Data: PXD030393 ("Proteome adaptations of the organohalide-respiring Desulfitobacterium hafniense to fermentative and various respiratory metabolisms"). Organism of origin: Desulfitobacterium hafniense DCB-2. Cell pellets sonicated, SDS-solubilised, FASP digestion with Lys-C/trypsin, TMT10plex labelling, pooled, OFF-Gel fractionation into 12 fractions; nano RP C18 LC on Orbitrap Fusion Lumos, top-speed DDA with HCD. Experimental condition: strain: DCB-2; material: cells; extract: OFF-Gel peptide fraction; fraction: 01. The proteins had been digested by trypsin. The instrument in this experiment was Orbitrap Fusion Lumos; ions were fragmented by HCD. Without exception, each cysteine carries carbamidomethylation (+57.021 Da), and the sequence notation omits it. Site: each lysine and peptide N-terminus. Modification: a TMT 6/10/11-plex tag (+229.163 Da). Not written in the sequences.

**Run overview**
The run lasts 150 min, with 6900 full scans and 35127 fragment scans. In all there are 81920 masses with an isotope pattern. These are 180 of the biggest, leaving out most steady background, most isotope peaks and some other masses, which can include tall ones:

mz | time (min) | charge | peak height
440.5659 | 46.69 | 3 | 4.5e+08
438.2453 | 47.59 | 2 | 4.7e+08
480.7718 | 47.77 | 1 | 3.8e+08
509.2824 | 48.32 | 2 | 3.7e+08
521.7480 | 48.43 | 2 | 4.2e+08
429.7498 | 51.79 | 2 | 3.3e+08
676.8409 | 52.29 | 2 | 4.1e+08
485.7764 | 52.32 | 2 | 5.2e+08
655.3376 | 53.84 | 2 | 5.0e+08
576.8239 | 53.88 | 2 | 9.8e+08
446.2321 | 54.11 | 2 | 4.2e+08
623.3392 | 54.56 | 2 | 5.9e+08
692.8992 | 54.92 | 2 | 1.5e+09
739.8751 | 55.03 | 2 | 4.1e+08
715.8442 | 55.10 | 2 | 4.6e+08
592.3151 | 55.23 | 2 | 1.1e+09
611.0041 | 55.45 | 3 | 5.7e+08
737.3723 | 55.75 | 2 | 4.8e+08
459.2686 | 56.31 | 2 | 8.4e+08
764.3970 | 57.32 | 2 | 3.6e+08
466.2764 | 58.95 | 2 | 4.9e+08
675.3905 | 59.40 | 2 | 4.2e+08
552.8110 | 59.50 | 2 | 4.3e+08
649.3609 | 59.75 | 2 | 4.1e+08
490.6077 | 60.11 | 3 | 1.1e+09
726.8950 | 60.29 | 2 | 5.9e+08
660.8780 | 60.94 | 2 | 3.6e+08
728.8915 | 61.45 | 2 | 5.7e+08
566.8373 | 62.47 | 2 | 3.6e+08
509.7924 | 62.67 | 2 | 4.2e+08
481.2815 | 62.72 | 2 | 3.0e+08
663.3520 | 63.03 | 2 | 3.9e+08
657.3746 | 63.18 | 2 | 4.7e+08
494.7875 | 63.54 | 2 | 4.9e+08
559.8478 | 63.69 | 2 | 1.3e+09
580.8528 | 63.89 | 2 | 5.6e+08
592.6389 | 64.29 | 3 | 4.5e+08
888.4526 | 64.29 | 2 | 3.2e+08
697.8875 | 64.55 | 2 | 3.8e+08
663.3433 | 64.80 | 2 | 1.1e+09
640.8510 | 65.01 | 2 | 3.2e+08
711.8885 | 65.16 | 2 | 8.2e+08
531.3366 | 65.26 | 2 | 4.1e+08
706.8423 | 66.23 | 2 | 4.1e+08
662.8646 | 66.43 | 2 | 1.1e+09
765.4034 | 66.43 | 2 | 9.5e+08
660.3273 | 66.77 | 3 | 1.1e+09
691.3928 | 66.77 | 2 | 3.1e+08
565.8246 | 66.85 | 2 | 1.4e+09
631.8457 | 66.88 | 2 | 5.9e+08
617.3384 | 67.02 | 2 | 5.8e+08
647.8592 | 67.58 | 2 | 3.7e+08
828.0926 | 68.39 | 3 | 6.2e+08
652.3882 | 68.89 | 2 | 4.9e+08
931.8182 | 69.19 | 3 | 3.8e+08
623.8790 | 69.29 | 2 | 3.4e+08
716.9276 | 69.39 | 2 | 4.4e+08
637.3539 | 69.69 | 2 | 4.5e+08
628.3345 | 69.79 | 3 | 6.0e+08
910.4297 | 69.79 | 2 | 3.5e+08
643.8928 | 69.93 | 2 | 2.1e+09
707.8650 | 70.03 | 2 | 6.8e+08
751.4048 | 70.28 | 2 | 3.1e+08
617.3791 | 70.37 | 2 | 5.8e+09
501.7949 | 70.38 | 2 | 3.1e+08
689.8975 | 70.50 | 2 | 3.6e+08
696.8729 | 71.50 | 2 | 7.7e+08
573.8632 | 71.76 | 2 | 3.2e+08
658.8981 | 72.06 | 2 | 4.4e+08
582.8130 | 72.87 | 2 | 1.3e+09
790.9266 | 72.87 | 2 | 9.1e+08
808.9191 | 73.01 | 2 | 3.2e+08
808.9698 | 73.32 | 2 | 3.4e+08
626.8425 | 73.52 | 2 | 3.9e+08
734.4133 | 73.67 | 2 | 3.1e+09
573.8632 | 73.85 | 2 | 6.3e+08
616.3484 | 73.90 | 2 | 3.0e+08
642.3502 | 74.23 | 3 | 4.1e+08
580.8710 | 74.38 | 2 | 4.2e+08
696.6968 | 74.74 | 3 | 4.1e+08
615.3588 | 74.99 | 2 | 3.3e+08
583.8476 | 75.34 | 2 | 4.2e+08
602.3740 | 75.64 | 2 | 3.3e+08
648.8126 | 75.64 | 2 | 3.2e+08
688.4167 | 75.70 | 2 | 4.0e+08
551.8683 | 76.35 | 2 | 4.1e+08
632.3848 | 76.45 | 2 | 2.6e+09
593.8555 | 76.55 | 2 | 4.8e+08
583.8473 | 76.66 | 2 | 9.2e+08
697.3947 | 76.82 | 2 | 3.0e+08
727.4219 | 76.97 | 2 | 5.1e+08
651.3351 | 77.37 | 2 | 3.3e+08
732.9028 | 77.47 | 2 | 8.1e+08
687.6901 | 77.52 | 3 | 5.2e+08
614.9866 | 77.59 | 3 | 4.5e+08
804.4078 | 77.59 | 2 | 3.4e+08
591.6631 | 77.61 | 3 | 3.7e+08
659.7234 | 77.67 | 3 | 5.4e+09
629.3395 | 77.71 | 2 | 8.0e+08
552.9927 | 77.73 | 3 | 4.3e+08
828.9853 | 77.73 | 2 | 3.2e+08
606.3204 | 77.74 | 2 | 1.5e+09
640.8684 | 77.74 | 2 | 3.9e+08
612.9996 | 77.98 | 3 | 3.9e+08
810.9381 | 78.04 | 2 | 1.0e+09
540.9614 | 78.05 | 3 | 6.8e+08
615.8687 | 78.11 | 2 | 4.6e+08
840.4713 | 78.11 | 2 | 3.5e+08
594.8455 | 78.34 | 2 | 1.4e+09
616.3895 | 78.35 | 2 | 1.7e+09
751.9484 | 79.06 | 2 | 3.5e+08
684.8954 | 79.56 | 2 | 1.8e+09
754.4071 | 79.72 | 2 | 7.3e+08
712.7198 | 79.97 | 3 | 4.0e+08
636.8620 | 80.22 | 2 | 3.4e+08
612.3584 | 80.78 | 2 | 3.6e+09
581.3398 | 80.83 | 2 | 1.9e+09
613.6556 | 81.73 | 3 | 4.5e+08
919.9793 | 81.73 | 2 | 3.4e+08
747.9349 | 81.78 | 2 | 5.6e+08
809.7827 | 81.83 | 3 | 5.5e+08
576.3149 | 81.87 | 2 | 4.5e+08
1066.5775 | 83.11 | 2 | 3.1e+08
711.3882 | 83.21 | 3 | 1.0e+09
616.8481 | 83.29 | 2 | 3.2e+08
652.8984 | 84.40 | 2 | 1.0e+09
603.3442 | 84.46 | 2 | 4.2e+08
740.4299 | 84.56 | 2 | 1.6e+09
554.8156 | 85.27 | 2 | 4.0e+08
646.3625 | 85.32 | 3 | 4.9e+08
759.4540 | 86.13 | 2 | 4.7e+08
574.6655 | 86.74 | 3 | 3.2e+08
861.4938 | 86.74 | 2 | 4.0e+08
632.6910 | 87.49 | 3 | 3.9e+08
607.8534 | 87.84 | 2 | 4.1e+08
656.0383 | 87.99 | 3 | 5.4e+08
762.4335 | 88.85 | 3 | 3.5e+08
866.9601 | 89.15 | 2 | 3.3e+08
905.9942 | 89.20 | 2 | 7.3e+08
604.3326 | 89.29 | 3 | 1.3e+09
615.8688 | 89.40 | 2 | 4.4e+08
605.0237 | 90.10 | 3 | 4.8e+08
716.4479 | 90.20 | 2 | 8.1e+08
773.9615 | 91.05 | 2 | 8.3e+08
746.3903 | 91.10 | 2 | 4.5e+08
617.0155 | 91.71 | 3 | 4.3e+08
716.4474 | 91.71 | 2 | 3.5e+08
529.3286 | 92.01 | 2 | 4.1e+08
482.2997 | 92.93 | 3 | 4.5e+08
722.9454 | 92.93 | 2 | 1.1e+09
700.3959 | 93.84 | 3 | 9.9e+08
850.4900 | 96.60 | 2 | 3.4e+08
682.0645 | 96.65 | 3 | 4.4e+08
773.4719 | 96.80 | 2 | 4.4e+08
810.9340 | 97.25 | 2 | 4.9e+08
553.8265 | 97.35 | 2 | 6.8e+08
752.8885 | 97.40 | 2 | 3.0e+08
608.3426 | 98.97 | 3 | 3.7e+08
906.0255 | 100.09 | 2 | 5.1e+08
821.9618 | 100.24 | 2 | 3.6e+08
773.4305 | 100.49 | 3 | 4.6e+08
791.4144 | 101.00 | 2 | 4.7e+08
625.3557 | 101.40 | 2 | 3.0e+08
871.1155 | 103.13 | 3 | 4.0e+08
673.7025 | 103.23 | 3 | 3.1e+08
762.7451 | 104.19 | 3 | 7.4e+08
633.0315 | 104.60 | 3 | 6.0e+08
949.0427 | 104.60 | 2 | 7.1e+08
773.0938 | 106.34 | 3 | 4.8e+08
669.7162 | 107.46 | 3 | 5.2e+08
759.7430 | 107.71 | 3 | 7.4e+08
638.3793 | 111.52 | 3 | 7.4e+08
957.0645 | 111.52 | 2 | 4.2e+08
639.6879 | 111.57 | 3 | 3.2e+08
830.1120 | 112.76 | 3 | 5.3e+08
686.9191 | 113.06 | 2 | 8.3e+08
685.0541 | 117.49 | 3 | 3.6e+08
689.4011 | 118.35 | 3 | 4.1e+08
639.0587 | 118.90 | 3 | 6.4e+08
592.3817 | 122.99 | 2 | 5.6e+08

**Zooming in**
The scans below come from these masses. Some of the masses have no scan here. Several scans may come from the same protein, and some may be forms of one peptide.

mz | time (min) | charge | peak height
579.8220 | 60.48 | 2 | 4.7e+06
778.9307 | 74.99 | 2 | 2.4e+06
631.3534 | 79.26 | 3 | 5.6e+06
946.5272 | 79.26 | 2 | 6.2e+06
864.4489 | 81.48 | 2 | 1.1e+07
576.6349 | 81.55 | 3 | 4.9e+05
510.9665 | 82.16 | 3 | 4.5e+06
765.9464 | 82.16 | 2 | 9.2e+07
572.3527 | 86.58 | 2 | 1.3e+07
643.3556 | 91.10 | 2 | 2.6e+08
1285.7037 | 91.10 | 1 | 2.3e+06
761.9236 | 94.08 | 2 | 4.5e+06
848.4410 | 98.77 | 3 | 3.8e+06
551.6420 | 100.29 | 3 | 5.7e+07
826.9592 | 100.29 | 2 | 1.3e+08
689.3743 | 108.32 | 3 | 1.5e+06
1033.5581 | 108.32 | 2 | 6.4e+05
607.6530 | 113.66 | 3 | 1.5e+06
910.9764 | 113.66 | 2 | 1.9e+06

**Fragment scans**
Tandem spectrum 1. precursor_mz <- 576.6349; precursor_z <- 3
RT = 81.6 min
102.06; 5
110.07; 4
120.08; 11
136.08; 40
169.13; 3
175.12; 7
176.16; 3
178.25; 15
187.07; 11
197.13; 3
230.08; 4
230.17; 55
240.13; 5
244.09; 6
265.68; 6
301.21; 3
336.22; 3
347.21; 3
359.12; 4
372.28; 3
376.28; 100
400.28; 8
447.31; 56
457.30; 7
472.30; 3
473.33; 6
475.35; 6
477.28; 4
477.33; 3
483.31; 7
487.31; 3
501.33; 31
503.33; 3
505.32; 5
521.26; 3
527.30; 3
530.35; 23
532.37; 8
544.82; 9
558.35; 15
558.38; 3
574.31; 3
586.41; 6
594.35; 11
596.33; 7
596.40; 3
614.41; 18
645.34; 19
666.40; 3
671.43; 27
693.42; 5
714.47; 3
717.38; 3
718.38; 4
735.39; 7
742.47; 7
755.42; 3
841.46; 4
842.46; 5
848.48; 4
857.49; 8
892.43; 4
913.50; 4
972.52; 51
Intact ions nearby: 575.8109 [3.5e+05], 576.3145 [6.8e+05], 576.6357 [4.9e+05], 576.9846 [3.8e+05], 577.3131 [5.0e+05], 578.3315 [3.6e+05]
Marked peaks:
175.12  y1
472.30  b2
755.42  b5
102.06  imm(E)
230.17  cleaved tag
Candidate peptides:
* LEPGEEPLVCAER (highly likely)

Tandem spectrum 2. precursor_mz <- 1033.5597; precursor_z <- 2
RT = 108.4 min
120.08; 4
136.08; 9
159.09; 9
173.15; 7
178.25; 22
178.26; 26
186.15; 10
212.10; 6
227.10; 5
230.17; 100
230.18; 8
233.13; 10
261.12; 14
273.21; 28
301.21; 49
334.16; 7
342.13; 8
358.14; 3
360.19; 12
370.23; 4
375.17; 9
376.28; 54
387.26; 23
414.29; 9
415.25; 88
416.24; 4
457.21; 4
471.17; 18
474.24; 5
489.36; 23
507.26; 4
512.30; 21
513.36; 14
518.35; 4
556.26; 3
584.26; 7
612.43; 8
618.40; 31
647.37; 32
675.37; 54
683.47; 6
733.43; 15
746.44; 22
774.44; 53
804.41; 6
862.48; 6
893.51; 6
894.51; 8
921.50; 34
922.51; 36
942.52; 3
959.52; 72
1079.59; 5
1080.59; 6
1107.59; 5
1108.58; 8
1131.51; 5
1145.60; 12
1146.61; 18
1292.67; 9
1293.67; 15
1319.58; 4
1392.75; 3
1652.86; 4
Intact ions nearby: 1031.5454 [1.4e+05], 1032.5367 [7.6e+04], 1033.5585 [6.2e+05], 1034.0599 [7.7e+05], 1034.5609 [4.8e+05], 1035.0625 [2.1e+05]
Marked peaks:
376.28  y1
489.36  y2
618.40  y3
733.43  y4
862.48  y5
959.52  y6
1145.60  y7
1292.67  y8
301.21  b1
415.25  b2
512.30  b3
675.37  b4
774.44  b5
921.50  b6
1107.59  b7
273.21  a1
387.26  a2
647.37  a4
746.44  a5
893.51  a6
1079.59  a7
212.10  int NP
227.10  int PE
233.13  int PY-28
261.12  int PY
334.16  int FW
342.13  int PED
360.19  int PYV
375.17  int NPY
471.17  int PEDE
474.24  int NPYV
507.26  int PYVF
584.26  int PEDEI
120.08  imm(F)
136.08  imm(Y)
159.09  imm(W)
230.17  cleaved tag
922.51  b6 M+1
1080.59  a7 M+1
Candidate peptides:
* ANPYVFWPEDEIK (almost certain)

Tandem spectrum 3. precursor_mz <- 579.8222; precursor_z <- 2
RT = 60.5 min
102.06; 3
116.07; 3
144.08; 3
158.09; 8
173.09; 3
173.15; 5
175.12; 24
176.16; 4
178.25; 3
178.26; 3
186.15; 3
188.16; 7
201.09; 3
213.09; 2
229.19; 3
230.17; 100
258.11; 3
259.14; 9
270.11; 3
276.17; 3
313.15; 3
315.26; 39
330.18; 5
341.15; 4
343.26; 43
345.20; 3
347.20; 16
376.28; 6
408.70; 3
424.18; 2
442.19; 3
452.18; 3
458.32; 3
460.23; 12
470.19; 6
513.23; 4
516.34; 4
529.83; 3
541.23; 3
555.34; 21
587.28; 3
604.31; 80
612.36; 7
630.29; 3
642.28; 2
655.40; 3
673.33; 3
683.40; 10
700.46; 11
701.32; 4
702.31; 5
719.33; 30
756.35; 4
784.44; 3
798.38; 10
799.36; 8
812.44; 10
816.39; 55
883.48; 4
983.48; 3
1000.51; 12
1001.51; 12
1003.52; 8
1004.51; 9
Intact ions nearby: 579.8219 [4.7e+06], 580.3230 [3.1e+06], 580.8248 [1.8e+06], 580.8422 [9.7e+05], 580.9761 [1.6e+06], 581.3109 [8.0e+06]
Marked peaks:
175.12  y1
276.17  y2
347.20  y3
604.31  y6
719.33  y7
816.39  y8
408.70  y8(2+)
343.26  b1
555.34  b3
612.36  b4
683.40  b5
812.44  b6
883.48  b7
158.09  y1-17
259.14  y2-17
330.18  y3-17
587.28  y6-17
701.32  y7-18
702.31  y7-17
798.38  y8-18
799.36  y8-17
315.26  a1
655.40  a5
784.44  a6
173.09  int AT
201.09  int AE
213.09  int PN(+0.98)
258.11  int GAE
270.11  int PN(+0.98)G
341.15  int PN(+0.98)GA
470.19  int PN(+0.98)GAE
541.23  int PN(+0.98)GAEA
102.06  imm(E)
230.17  cleaved tag
Candidate peptides:
* LPN(+0.98)GAEATR (almost certain)

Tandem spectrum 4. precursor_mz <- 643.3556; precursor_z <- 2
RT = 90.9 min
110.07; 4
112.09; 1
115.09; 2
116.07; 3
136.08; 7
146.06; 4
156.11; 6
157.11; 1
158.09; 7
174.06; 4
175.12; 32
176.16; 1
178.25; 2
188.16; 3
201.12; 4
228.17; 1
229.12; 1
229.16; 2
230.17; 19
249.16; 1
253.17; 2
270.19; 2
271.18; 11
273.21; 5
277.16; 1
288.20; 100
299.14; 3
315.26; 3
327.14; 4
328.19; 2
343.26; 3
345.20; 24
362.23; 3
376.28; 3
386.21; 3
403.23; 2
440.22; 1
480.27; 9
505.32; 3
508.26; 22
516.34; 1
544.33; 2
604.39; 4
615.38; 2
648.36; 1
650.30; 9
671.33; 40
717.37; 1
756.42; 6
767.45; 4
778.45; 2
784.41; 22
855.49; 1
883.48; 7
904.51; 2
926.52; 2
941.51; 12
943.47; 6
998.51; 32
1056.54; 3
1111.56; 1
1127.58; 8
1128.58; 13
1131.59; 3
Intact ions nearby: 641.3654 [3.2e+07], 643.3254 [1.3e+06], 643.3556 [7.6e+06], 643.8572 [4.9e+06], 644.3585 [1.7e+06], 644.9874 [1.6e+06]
Marked peaks:
175.12  y1
288.20  y2
403.23  y3
615.38  y5
778.45  y6
941.51  y7
345.20  b1
508.26  b2
671.33  b3
784.41  b4
883.48  b5
998.51  b6
157.11  y1-18
158.09  y1-17
270.19  y2-18
271.18  y2-17
386.21  y3-17
480.27  a2
756.42  a4
855.49  a5
201.12  int DL-28
229.12  int DL
249.16  int YI-28
277.16  int YI
299.14  int YY-28
327.14  int YY
328.19  int IVD
440.22  int YYI
112.09  imm(R-17)
136.08  imm(Y)
230.17  cleaved tag
Candidate peptides:
* DYYIVDLR (almost certain)

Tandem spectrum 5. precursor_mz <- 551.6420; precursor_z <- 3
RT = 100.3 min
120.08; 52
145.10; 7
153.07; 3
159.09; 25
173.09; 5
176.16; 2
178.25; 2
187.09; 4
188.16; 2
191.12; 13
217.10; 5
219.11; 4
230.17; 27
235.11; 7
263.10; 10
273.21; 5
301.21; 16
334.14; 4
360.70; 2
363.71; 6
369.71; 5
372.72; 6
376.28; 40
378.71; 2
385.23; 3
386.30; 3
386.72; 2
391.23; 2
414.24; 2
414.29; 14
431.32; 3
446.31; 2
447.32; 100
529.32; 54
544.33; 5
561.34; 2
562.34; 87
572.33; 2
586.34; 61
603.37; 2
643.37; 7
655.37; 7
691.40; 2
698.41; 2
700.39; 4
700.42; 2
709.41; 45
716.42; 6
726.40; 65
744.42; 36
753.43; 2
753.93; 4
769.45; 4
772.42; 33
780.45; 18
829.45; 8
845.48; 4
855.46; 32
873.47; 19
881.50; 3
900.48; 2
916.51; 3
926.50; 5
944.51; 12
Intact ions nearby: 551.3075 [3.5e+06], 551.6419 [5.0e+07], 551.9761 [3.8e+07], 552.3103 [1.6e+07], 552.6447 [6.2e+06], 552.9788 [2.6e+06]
Marked peaks:
376.28  y1
447.32  y2
562.34  y3
709.41  y4
780.45  y5
881.50  y6
301.21  b1
414.29  b2
529.32  b3
586.34  b4
772.42  b5
873.47  b6
944.51  b7
544.33  y3-18
691.40  y4-18
855.46  b6-18
926.50  b7-18
273.21  a1
386.30  a2
744.42  a5
845.48  a6
916.51  a7
145.10  int TA-28
173.09  int TA
191.12  int AF-28
219.11  int AF
235.11  int FD-28
263.10  int FD
334.14  int AFD
120.08  imm(F)
159.09  imm(W)
230.17  cleaved tag
Candidate peptides:
* ALDGWTAFDAK (almost certain)

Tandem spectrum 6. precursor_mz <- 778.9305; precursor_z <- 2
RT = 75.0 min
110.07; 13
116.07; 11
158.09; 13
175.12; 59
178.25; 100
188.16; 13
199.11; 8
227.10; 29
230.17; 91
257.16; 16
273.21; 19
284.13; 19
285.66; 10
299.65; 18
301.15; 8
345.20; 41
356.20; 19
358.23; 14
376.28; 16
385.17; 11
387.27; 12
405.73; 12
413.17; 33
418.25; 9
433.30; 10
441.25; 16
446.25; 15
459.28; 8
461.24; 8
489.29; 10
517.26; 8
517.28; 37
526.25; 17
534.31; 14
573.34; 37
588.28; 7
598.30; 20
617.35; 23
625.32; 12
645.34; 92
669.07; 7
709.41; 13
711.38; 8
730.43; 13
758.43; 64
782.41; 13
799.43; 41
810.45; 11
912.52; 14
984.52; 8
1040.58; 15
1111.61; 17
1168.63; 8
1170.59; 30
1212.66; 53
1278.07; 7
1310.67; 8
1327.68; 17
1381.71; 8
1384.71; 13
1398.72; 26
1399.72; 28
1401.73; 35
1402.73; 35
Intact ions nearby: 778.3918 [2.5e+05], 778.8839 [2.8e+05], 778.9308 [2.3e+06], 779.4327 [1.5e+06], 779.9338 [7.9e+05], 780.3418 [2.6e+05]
Marked peaks:
175.12  y1
387.27  y3
573.34  y5
799.43  y7
912.52  y8
1040.58  y9
1111.61  y10
1212.66  y11
345.20  b1
446.25  b2
517.28  b3
645.34  b4
758.43  b5
984.52  b7
1170.59  b9
158.09  y1-17
257.16  y2-17
782.41  y7-17
418.25  a2
489.29  a3
617.35  a4
730.43  a5
199.11  int PE-28
227.10  int PE
284.13  int PEG
301.15  int TAQ
413.17  int PEGE
526.25  int PEGEI
625.32  int PEGEIV
230.17  cleaved tag
Candidate peptides:
* DTAQLPEGEIVR (almost certain)

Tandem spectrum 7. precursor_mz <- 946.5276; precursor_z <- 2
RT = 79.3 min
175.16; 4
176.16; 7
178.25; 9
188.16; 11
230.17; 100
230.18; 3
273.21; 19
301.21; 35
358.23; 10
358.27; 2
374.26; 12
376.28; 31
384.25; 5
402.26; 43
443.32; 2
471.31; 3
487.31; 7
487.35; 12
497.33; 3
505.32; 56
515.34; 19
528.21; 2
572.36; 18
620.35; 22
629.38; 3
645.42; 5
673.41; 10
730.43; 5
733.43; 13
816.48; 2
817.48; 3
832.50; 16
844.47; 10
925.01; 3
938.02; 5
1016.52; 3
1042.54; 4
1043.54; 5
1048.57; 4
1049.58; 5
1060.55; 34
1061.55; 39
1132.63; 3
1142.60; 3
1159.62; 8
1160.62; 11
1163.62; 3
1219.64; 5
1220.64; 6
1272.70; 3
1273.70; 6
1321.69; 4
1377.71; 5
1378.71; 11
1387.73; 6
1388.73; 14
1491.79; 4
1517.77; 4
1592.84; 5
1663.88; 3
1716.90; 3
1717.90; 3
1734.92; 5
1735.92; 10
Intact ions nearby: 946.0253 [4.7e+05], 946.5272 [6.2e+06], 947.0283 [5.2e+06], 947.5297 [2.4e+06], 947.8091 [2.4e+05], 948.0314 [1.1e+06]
Marked peaks:
376.28  y1
505.32  y2
620.35  y3
733.43  y4
832.50  y5
1048.57  y7
1219.64  y9
1377.71  y11
301.21  b1
402.26  b2
515.34  b3
572.36  b4
673.41  b5
730.43  b6
844.47  b7
1060.55  b9
1159.62  b10
1272.70  b11
1387.73  b12
358.27  y1-18
487.31  y2-18
384.25  b2-18
497.33  b3-18
1042.54  b9-18
1142.60  b10-17
273.21  a1
374.26  a2
487.35  a3
645.42  a5
816.48  a7
938.02  parent-17(2+)
230.17  cleaved tag
1049.58  y7 M+1
1061.55  b9 M+1
1220.64  y9 M+1
Candidate peptides:
* ATLGTGNTDVIDEK (almost certain)

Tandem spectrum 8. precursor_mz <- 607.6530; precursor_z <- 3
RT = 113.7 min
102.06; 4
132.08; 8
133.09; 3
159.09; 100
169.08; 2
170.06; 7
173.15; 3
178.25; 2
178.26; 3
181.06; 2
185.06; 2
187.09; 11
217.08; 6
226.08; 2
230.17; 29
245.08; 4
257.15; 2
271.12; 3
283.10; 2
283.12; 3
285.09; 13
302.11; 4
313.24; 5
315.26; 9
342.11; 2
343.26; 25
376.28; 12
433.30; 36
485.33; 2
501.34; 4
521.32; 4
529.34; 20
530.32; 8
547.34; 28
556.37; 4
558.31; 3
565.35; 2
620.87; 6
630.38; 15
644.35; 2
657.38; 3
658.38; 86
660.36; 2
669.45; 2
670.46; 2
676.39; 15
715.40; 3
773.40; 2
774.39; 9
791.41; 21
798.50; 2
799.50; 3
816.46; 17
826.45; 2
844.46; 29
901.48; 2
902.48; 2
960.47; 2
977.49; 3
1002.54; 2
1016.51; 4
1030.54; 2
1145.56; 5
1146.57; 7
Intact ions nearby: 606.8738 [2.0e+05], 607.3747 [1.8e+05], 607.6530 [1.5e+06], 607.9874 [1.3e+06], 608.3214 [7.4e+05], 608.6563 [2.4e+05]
Marked peaks:
376.28  y1
433.30  y2
547.34  y3
676.39  y4
791.41  y5
977.49  y6
343.26  b1
529.34  b2
658.38  b3
844.46  b4
1030.54  b5
1145.56  b6
530.32  y3-17
773.40  y5-18
774.39  y5-17
960.47  y6-17
826.45  b4-18
315.26  a1
501.34  a2
630.38  a3
816.46  a4
1002.54  a5
217.08  int DE-28
245.08  int DE
302.11  int WD
102.06  imm(E)
159.09  imm(W)
230.17  cleaved tag
Candidate peptides:
* IWEWWDENGK (almost certain)

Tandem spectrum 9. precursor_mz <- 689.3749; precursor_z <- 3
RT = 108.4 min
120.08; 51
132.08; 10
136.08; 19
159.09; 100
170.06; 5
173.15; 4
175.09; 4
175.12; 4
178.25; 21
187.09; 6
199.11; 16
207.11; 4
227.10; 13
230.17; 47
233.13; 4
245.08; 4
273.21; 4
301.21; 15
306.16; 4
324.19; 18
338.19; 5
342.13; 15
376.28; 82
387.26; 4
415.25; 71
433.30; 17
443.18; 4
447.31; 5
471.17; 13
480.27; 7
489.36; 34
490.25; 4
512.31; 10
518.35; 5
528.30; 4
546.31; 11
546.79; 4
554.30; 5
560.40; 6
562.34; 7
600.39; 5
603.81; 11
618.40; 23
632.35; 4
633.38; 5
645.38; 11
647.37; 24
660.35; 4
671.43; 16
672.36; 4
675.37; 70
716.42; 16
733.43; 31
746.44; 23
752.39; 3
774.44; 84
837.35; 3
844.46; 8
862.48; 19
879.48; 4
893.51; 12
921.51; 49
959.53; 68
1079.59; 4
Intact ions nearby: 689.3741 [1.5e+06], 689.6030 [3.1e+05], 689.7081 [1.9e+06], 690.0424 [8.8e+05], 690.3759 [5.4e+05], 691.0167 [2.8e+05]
Same neutral mass as scan 2, at another charge and at about the same time. Shared peaks include that scan's b5, b6, y1, y2, y3, y4, y5 and y6.
Marked peaks:
376.28  y1
489.36  y2
618.40  y3
733.43  y4
862.48  y5
959.53  y6
480.27  y6(2+)
301.21  b1
415.25  b2
512.31  b3
675.37  b4
774.44  b5
921.51  b6
600.39  y3-18
844.46  y5-18
273.21  a1
387.26  a2
647.37  a4
746.44  a5
893.51  a6
199.11  int PE-28
227.10  int PE
245.08  int ED
342.13  int PED
471.17  int PEDE
120.08  imm(F)
136.08  imm(Y)
159.09  imm(W)
230.17  cleaved tag
Candidate peptides:
* ANPYVFWPEDEIK (almost certain)

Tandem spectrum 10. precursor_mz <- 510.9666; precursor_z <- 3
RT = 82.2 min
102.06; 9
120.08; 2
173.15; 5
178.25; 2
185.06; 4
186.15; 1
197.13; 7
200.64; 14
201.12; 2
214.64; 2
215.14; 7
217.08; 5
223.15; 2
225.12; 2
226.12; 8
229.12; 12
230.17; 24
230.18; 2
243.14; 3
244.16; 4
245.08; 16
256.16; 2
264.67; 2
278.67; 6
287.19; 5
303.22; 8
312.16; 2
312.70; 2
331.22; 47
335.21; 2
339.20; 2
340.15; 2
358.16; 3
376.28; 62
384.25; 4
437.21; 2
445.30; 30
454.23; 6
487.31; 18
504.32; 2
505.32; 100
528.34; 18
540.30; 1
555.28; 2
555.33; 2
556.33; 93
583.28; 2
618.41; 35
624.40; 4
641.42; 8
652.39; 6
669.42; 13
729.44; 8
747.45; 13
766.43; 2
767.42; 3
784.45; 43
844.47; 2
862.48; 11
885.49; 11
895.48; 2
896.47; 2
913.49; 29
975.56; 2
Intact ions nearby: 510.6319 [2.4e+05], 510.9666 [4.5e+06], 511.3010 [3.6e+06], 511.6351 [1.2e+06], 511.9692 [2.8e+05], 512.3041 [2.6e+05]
Marked peaks:
376.28  y1
505.32  y2
618.41  y3
747.45  y4
862.48  y5
975.56  y6
331.22  b1
556.33  b3
669.42  b4
784.45  b5
913.49  b6
487.31  y2-18
244.16  y2-18(2+)
729.44  y4-18
844.47  y5-18
652.39  b4-17
766.43  b5-18
767.42  b5-17
895.48  b6-18
303.22  a1
528.34  a3
641.42  a4
885.49  a6
201.12  int LD-28
215.14  int EL-28
217.08  int DE-28
225.12  int EL-18
226.12  int PQ
229.12  int LD
243.14  int EL
245.08  int DE
339.20  int PQL
340.15  int LDE-18
358.16  int LDE
454.23  int PQLD
583.28  int PQLDE
102.06  imm(E)
230.17  cleaved tag
Candidate peptides:
* TPQLDELEK (almost certain)

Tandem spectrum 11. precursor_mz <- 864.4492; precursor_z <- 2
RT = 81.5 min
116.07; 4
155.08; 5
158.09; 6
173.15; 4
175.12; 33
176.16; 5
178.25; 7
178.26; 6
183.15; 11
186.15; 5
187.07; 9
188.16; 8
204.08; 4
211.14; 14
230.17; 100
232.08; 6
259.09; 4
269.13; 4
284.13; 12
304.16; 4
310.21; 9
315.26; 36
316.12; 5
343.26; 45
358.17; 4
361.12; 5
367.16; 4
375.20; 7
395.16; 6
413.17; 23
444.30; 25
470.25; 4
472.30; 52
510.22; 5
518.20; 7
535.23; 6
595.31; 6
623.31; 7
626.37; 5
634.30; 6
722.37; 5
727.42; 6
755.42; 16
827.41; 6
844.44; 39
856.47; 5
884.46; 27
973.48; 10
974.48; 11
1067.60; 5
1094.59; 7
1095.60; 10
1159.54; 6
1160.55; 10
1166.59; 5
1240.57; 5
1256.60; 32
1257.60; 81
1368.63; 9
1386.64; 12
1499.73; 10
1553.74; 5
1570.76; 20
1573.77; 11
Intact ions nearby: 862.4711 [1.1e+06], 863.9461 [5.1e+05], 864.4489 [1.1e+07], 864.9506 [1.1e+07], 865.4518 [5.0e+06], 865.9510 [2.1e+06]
The same neutral mass as scan 1, at another charge and at about the same time. Recurring here: scan 1's b2, b5 and y1.
Marked peaks:
175.12  y1
304.16  y2
375.20  y3
535.23  y4
634.30  y5
844.44  y7
973.48  y8
1159.54  y10
1256.60  y11
343.26  b1
472.30  b2
626.37  b4
755.42  b5
884.46  b6
1094.59  b8
158.09  y1-17
358.17  y3-17
518.20  y4-17
827.41  y7-17
315.26  a1
444.30  a2
727.42  a5
856.47  a6
155.08  int PG
183.15  int PL-28
187.07  int GE
204.08  int CA-28
211.14  int PL
232.08  int CA
259.09  int EE
284.13  int EPG
310.21  int PLV
316.12  int GEE
361.12  int CAE
413.17  int EPGE
470.25  int PLVC
510.22  int PGEEP
623.31  int PGEEPL
230.17  cleaved tag
974.48  y8 M+1
Candidate peptides:
* LEPGEEPLVCAER (almost certain)

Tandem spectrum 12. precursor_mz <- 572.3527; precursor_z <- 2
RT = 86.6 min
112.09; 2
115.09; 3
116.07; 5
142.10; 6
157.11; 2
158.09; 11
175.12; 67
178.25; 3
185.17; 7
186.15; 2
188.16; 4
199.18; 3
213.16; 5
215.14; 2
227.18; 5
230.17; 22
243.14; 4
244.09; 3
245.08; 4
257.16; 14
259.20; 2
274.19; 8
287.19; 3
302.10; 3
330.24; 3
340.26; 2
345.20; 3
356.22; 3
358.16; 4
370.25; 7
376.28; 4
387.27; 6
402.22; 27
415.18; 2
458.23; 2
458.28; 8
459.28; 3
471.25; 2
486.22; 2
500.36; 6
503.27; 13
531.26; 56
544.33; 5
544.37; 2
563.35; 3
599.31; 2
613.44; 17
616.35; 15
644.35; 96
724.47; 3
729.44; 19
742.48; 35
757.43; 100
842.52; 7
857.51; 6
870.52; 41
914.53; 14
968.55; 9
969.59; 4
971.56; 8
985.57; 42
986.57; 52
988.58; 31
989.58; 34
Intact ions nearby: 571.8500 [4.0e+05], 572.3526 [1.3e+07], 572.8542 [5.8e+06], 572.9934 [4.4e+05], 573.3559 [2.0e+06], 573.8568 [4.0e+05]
Marked peaks:
175.12  y1
274.19  y2
387.27  y3
500.36  y4
613.44  y5
742.48  y6
857.51  y7
287.19  b1
402.22  b2
531.26  b3
644.35  b4
757.43  b5
870.52  b6
969.59  b7
157.11  y1-18
158.09  y1-17
257.16  y2-17
370.25  y3-17
724.47  y6-18
259.20  a1
503.27  a3
616.35  a4
729.44  a5
842.52  a6
563.35  parent-18(2+)
185.17  int LV-28
199.18  int LL-28
213.16  int LV
215.14  int EL-28
227.18  int LL
243.14  int EL
245.08  int DE
340.26  int LLL
356.22  int ELL
358.16  int DEL
471.25  int DELL
112.09  imm(R-17)
230.17  cleaved tag
Candidate peptides:
* GDELLLVR (almost certain)

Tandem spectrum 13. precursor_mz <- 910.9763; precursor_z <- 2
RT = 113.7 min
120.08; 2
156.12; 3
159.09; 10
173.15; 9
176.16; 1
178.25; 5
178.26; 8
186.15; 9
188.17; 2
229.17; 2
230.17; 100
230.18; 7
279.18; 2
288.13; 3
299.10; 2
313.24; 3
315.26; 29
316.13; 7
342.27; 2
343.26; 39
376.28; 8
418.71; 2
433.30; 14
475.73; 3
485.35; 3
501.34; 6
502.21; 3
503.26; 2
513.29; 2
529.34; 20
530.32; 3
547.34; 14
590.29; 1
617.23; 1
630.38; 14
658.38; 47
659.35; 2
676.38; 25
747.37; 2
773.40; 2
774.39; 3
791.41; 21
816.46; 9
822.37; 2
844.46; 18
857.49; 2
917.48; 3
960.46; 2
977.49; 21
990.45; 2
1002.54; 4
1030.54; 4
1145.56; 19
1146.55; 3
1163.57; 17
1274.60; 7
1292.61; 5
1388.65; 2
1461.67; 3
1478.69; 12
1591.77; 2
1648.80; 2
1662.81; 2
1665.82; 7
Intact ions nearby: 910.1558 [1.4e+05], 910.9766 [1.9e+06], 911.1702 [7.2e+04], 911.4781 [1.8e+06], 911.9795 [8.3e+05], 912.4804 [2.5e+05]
Same neutral mass as scan 8, at another charge and at about the same time. The peaks in common include that scan's b5, b6, y1, y2, y3, y4, y5 and y6.
Marked peaks:
376.28  y1
433.30  y2
547.34  y3
676.38  y4
791.41  y5
977.49  y6
1163.57  y7
1292.61  y8
1478.69  y9
343.26  b1
529.34  b2
658.38  b3
844.46  b4
1030.54  b5
1145.56  b6
1274.60  b7
1388.65  b8
530.32  y3-17
659.35  y4-17
773.40  y5-18
774.39  y5-17
960.46  y6-17
1146.55  y7-17
1461.67  y9-17
315.26  a1
501.34  a2
630.38  a3
816.46  a4
1002.54  a5
288.13  int WE-28
316.13  int WE
502.21  int WEW
617.23  int EWWD
159.09  imm(W)
230.17  cleaved tag
Candidate peptides:
* IWEWWDENGK (almost certain)

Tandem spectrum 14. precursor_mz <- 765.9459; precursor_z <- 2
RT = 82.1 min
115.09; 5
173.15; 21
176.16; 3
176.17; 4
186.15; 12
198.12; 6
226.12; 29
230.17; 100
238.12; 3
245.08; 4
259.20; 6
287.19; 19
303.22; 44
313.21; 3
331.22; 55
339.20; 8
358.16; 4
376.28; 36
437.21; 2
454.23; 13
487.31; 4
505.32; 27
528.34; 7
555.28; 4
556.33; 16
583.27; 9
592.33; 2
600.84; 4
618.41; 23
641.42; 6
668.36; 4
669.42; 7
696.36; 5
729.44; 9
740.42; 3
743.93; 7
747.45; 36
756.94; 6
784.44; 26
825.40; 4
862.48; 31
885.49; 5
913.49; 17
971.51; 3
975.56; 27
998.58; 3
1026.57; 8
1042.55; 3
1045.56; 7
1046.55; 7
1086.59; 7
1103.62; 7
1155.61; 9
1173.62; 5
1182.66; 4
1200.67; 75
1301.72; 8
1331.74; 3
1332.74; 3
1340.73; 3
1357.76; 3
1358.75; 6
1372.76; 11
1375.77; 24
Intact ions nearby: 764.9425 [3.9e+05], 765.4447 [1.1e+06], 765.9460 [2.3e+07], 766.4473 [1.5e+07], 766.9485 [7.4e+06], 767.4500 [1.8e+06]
The same neutral mass as scan 10, at another charge and at about the same time. Shared peaks include scan 10's b5, b6, y1, y2, y3, y4, y5 and y6.
Marked peaks:
376.28  y1
505.32  y2
618.41  y3
747.45  y4
862.48  y5
975.56  y6
1103.62  y7
1200.67  y8
600.84  y8(2+)
331.22  b1
556.33  b3
669.42  b4
784.44  b5
913.49  b6
1026.57  b7
1155.61  b8
487.31  y2-18
729.44  y4-18
1086.59  y7-17
1182.66  y8-18
592.33  y8-17(2+)
303.22  a1
528.34  a3
641.42  a4
885.49  a6
998.58  a7
756.94  parent-18(2+)
198.12  int PQ-28
226.12  int PQ
245.08  int DE
339.20  int PQL
358.16  int LDE
454.23  int PQLD
583.27  int PQLDE
696.36  int PQLDEL
230.17  cleaved tag
Candidate peptides:
* TPQLDELEK (almost certain)

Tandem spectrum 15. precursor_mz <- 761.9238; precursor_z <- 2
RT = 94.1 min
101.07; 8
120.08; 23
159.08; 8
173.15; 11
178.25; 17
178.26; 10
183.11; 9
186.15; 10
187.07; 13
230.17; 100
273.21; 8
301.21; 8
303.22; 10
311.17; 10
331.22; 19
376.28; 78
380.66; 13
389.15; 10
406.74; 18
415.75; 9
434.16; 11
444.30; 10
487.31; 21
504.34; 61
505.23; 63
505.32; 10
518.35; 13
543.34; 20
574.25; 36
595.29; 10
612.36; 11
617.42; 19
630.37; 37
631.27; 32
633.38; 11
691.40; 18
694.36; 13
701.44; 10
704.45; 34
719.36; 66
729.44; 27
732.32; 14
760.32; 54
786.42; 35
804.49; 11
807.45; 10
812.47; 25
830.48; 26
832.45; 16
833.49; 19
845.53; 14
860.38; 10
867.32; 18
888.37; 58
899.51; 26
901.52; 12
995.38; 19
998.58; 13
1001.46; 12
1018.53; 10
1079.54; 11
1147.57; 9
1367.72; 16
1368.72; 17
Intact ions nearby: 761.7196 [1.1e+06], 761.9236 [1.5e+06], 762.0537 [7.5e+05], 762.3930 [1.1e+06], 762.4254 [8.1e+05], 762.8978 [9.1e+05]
Marked peaks:
376.28  y1
505.32  y2
691.40  y3
804.49  y4
1079.54  y6
331.22  b1
444.30  b2
719.36  b4
832.45  b5
1018.53  b6
1147.57  b7
487.31  y2-18
303.22  a1
389.15  int ICD
230.17  cleaved tag
Candidate peptides:
* TICDIWEK (almost certain)

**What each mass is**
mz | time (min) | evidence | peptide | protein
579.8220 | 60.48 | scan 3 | LPN(+0.98)GAEATR | NUDIX hydrolase (B8FQ21)
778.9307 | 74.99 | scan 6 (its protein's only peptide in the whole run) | DTAQLPEGEIVR | cobD (rests on one peptide)
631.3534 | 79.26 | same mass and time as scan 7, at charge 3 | ATLGTGNTDVIDEK | Rhodanese domain protein (B8FP40)
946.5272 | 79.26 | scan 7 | ATLGTGNTDVIDEK | Rhodanese domain protein (B8FP40)
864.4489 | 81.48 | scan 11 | LEPGEEPLVCAER | NUDIX hydrolase (B8FQ21)
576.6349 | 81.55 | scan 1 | LEPGEEPLVCAER | NUDIX hydrolase (B8FQ21)
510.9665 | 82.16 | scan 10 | TPQLDELEK | Sulfite reductase, dissimilatory-type alpha subunit (B8G0Q1)
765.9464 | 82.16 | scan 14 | TPQLDELEK | Sulfite reductase, dissimilatory-type alpha subunit (B8G0Q1)
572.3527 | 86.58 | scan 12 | GDELLLVR | NUDIX hydrolase (B8FQ21)
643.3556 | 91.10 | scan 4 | DYYIVDLR | Rhodanese domain protein (B8FP40)
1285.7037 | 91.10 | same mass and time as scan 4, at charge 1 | DYYIVDLR | Rhodanese domain protein (B8FP40)
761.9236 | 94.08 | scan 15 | TICDIWEK | Sulfite reductase, dissimilatory-type alpha subunit (B8G0Q1)
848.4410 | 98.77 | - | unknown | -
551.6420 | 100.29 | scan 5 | ALDGWTAFDAK | Rhodanese domain protein (B8FP40)
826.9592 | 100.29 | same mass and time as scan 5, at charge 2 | ALDGWTAFDAK | Rhodanese domain protein (B8FP40)
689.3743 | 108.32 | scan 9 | ANPYVFWPEDEIK | Sulfite reductase, dissimilatory-type alpha subunit (B8G0Q1)
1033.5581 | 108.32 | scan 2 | ANPYVFWPEDEIK | Sulfite reductase, dissimilatory-type alpha subunit (B8G0Q1)
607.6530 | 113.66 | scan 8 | IWEWWDENGK | Sulfite reductase, dissimilatory-type alpha subunit (B8G0Q1)
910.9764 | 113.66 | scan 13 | IWEWWDENGK | Sulfite reductase, dissimilatory-type alpha subunit (B8G0Q1)

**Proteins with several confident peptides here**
- Scans 1, 3, 11 and 12: 3 peptides of NUDIX hydrolase (Dhaf_3464, B8FQ21). These scans cover residues 43-51, 67-74 and 92-104 of its 190 residues.
- Scans 2, 8, 9, 10, 13, 14 and 15: 4 peptides of Sulfite reductase, dissimilatory-type alpha subunit (Dhaf_0252, B8G0Q1). These scans cover residues 6-14, 104-111, 340-349 and 384-396 of its 397 residues.
- Scans 4, 5 and 7: 3 peptides of Rhodanese domain protein (Dhaf_1513, B8FP40). These scans cover residues 85-92, 113-126 and 163-173 of its 298 residues.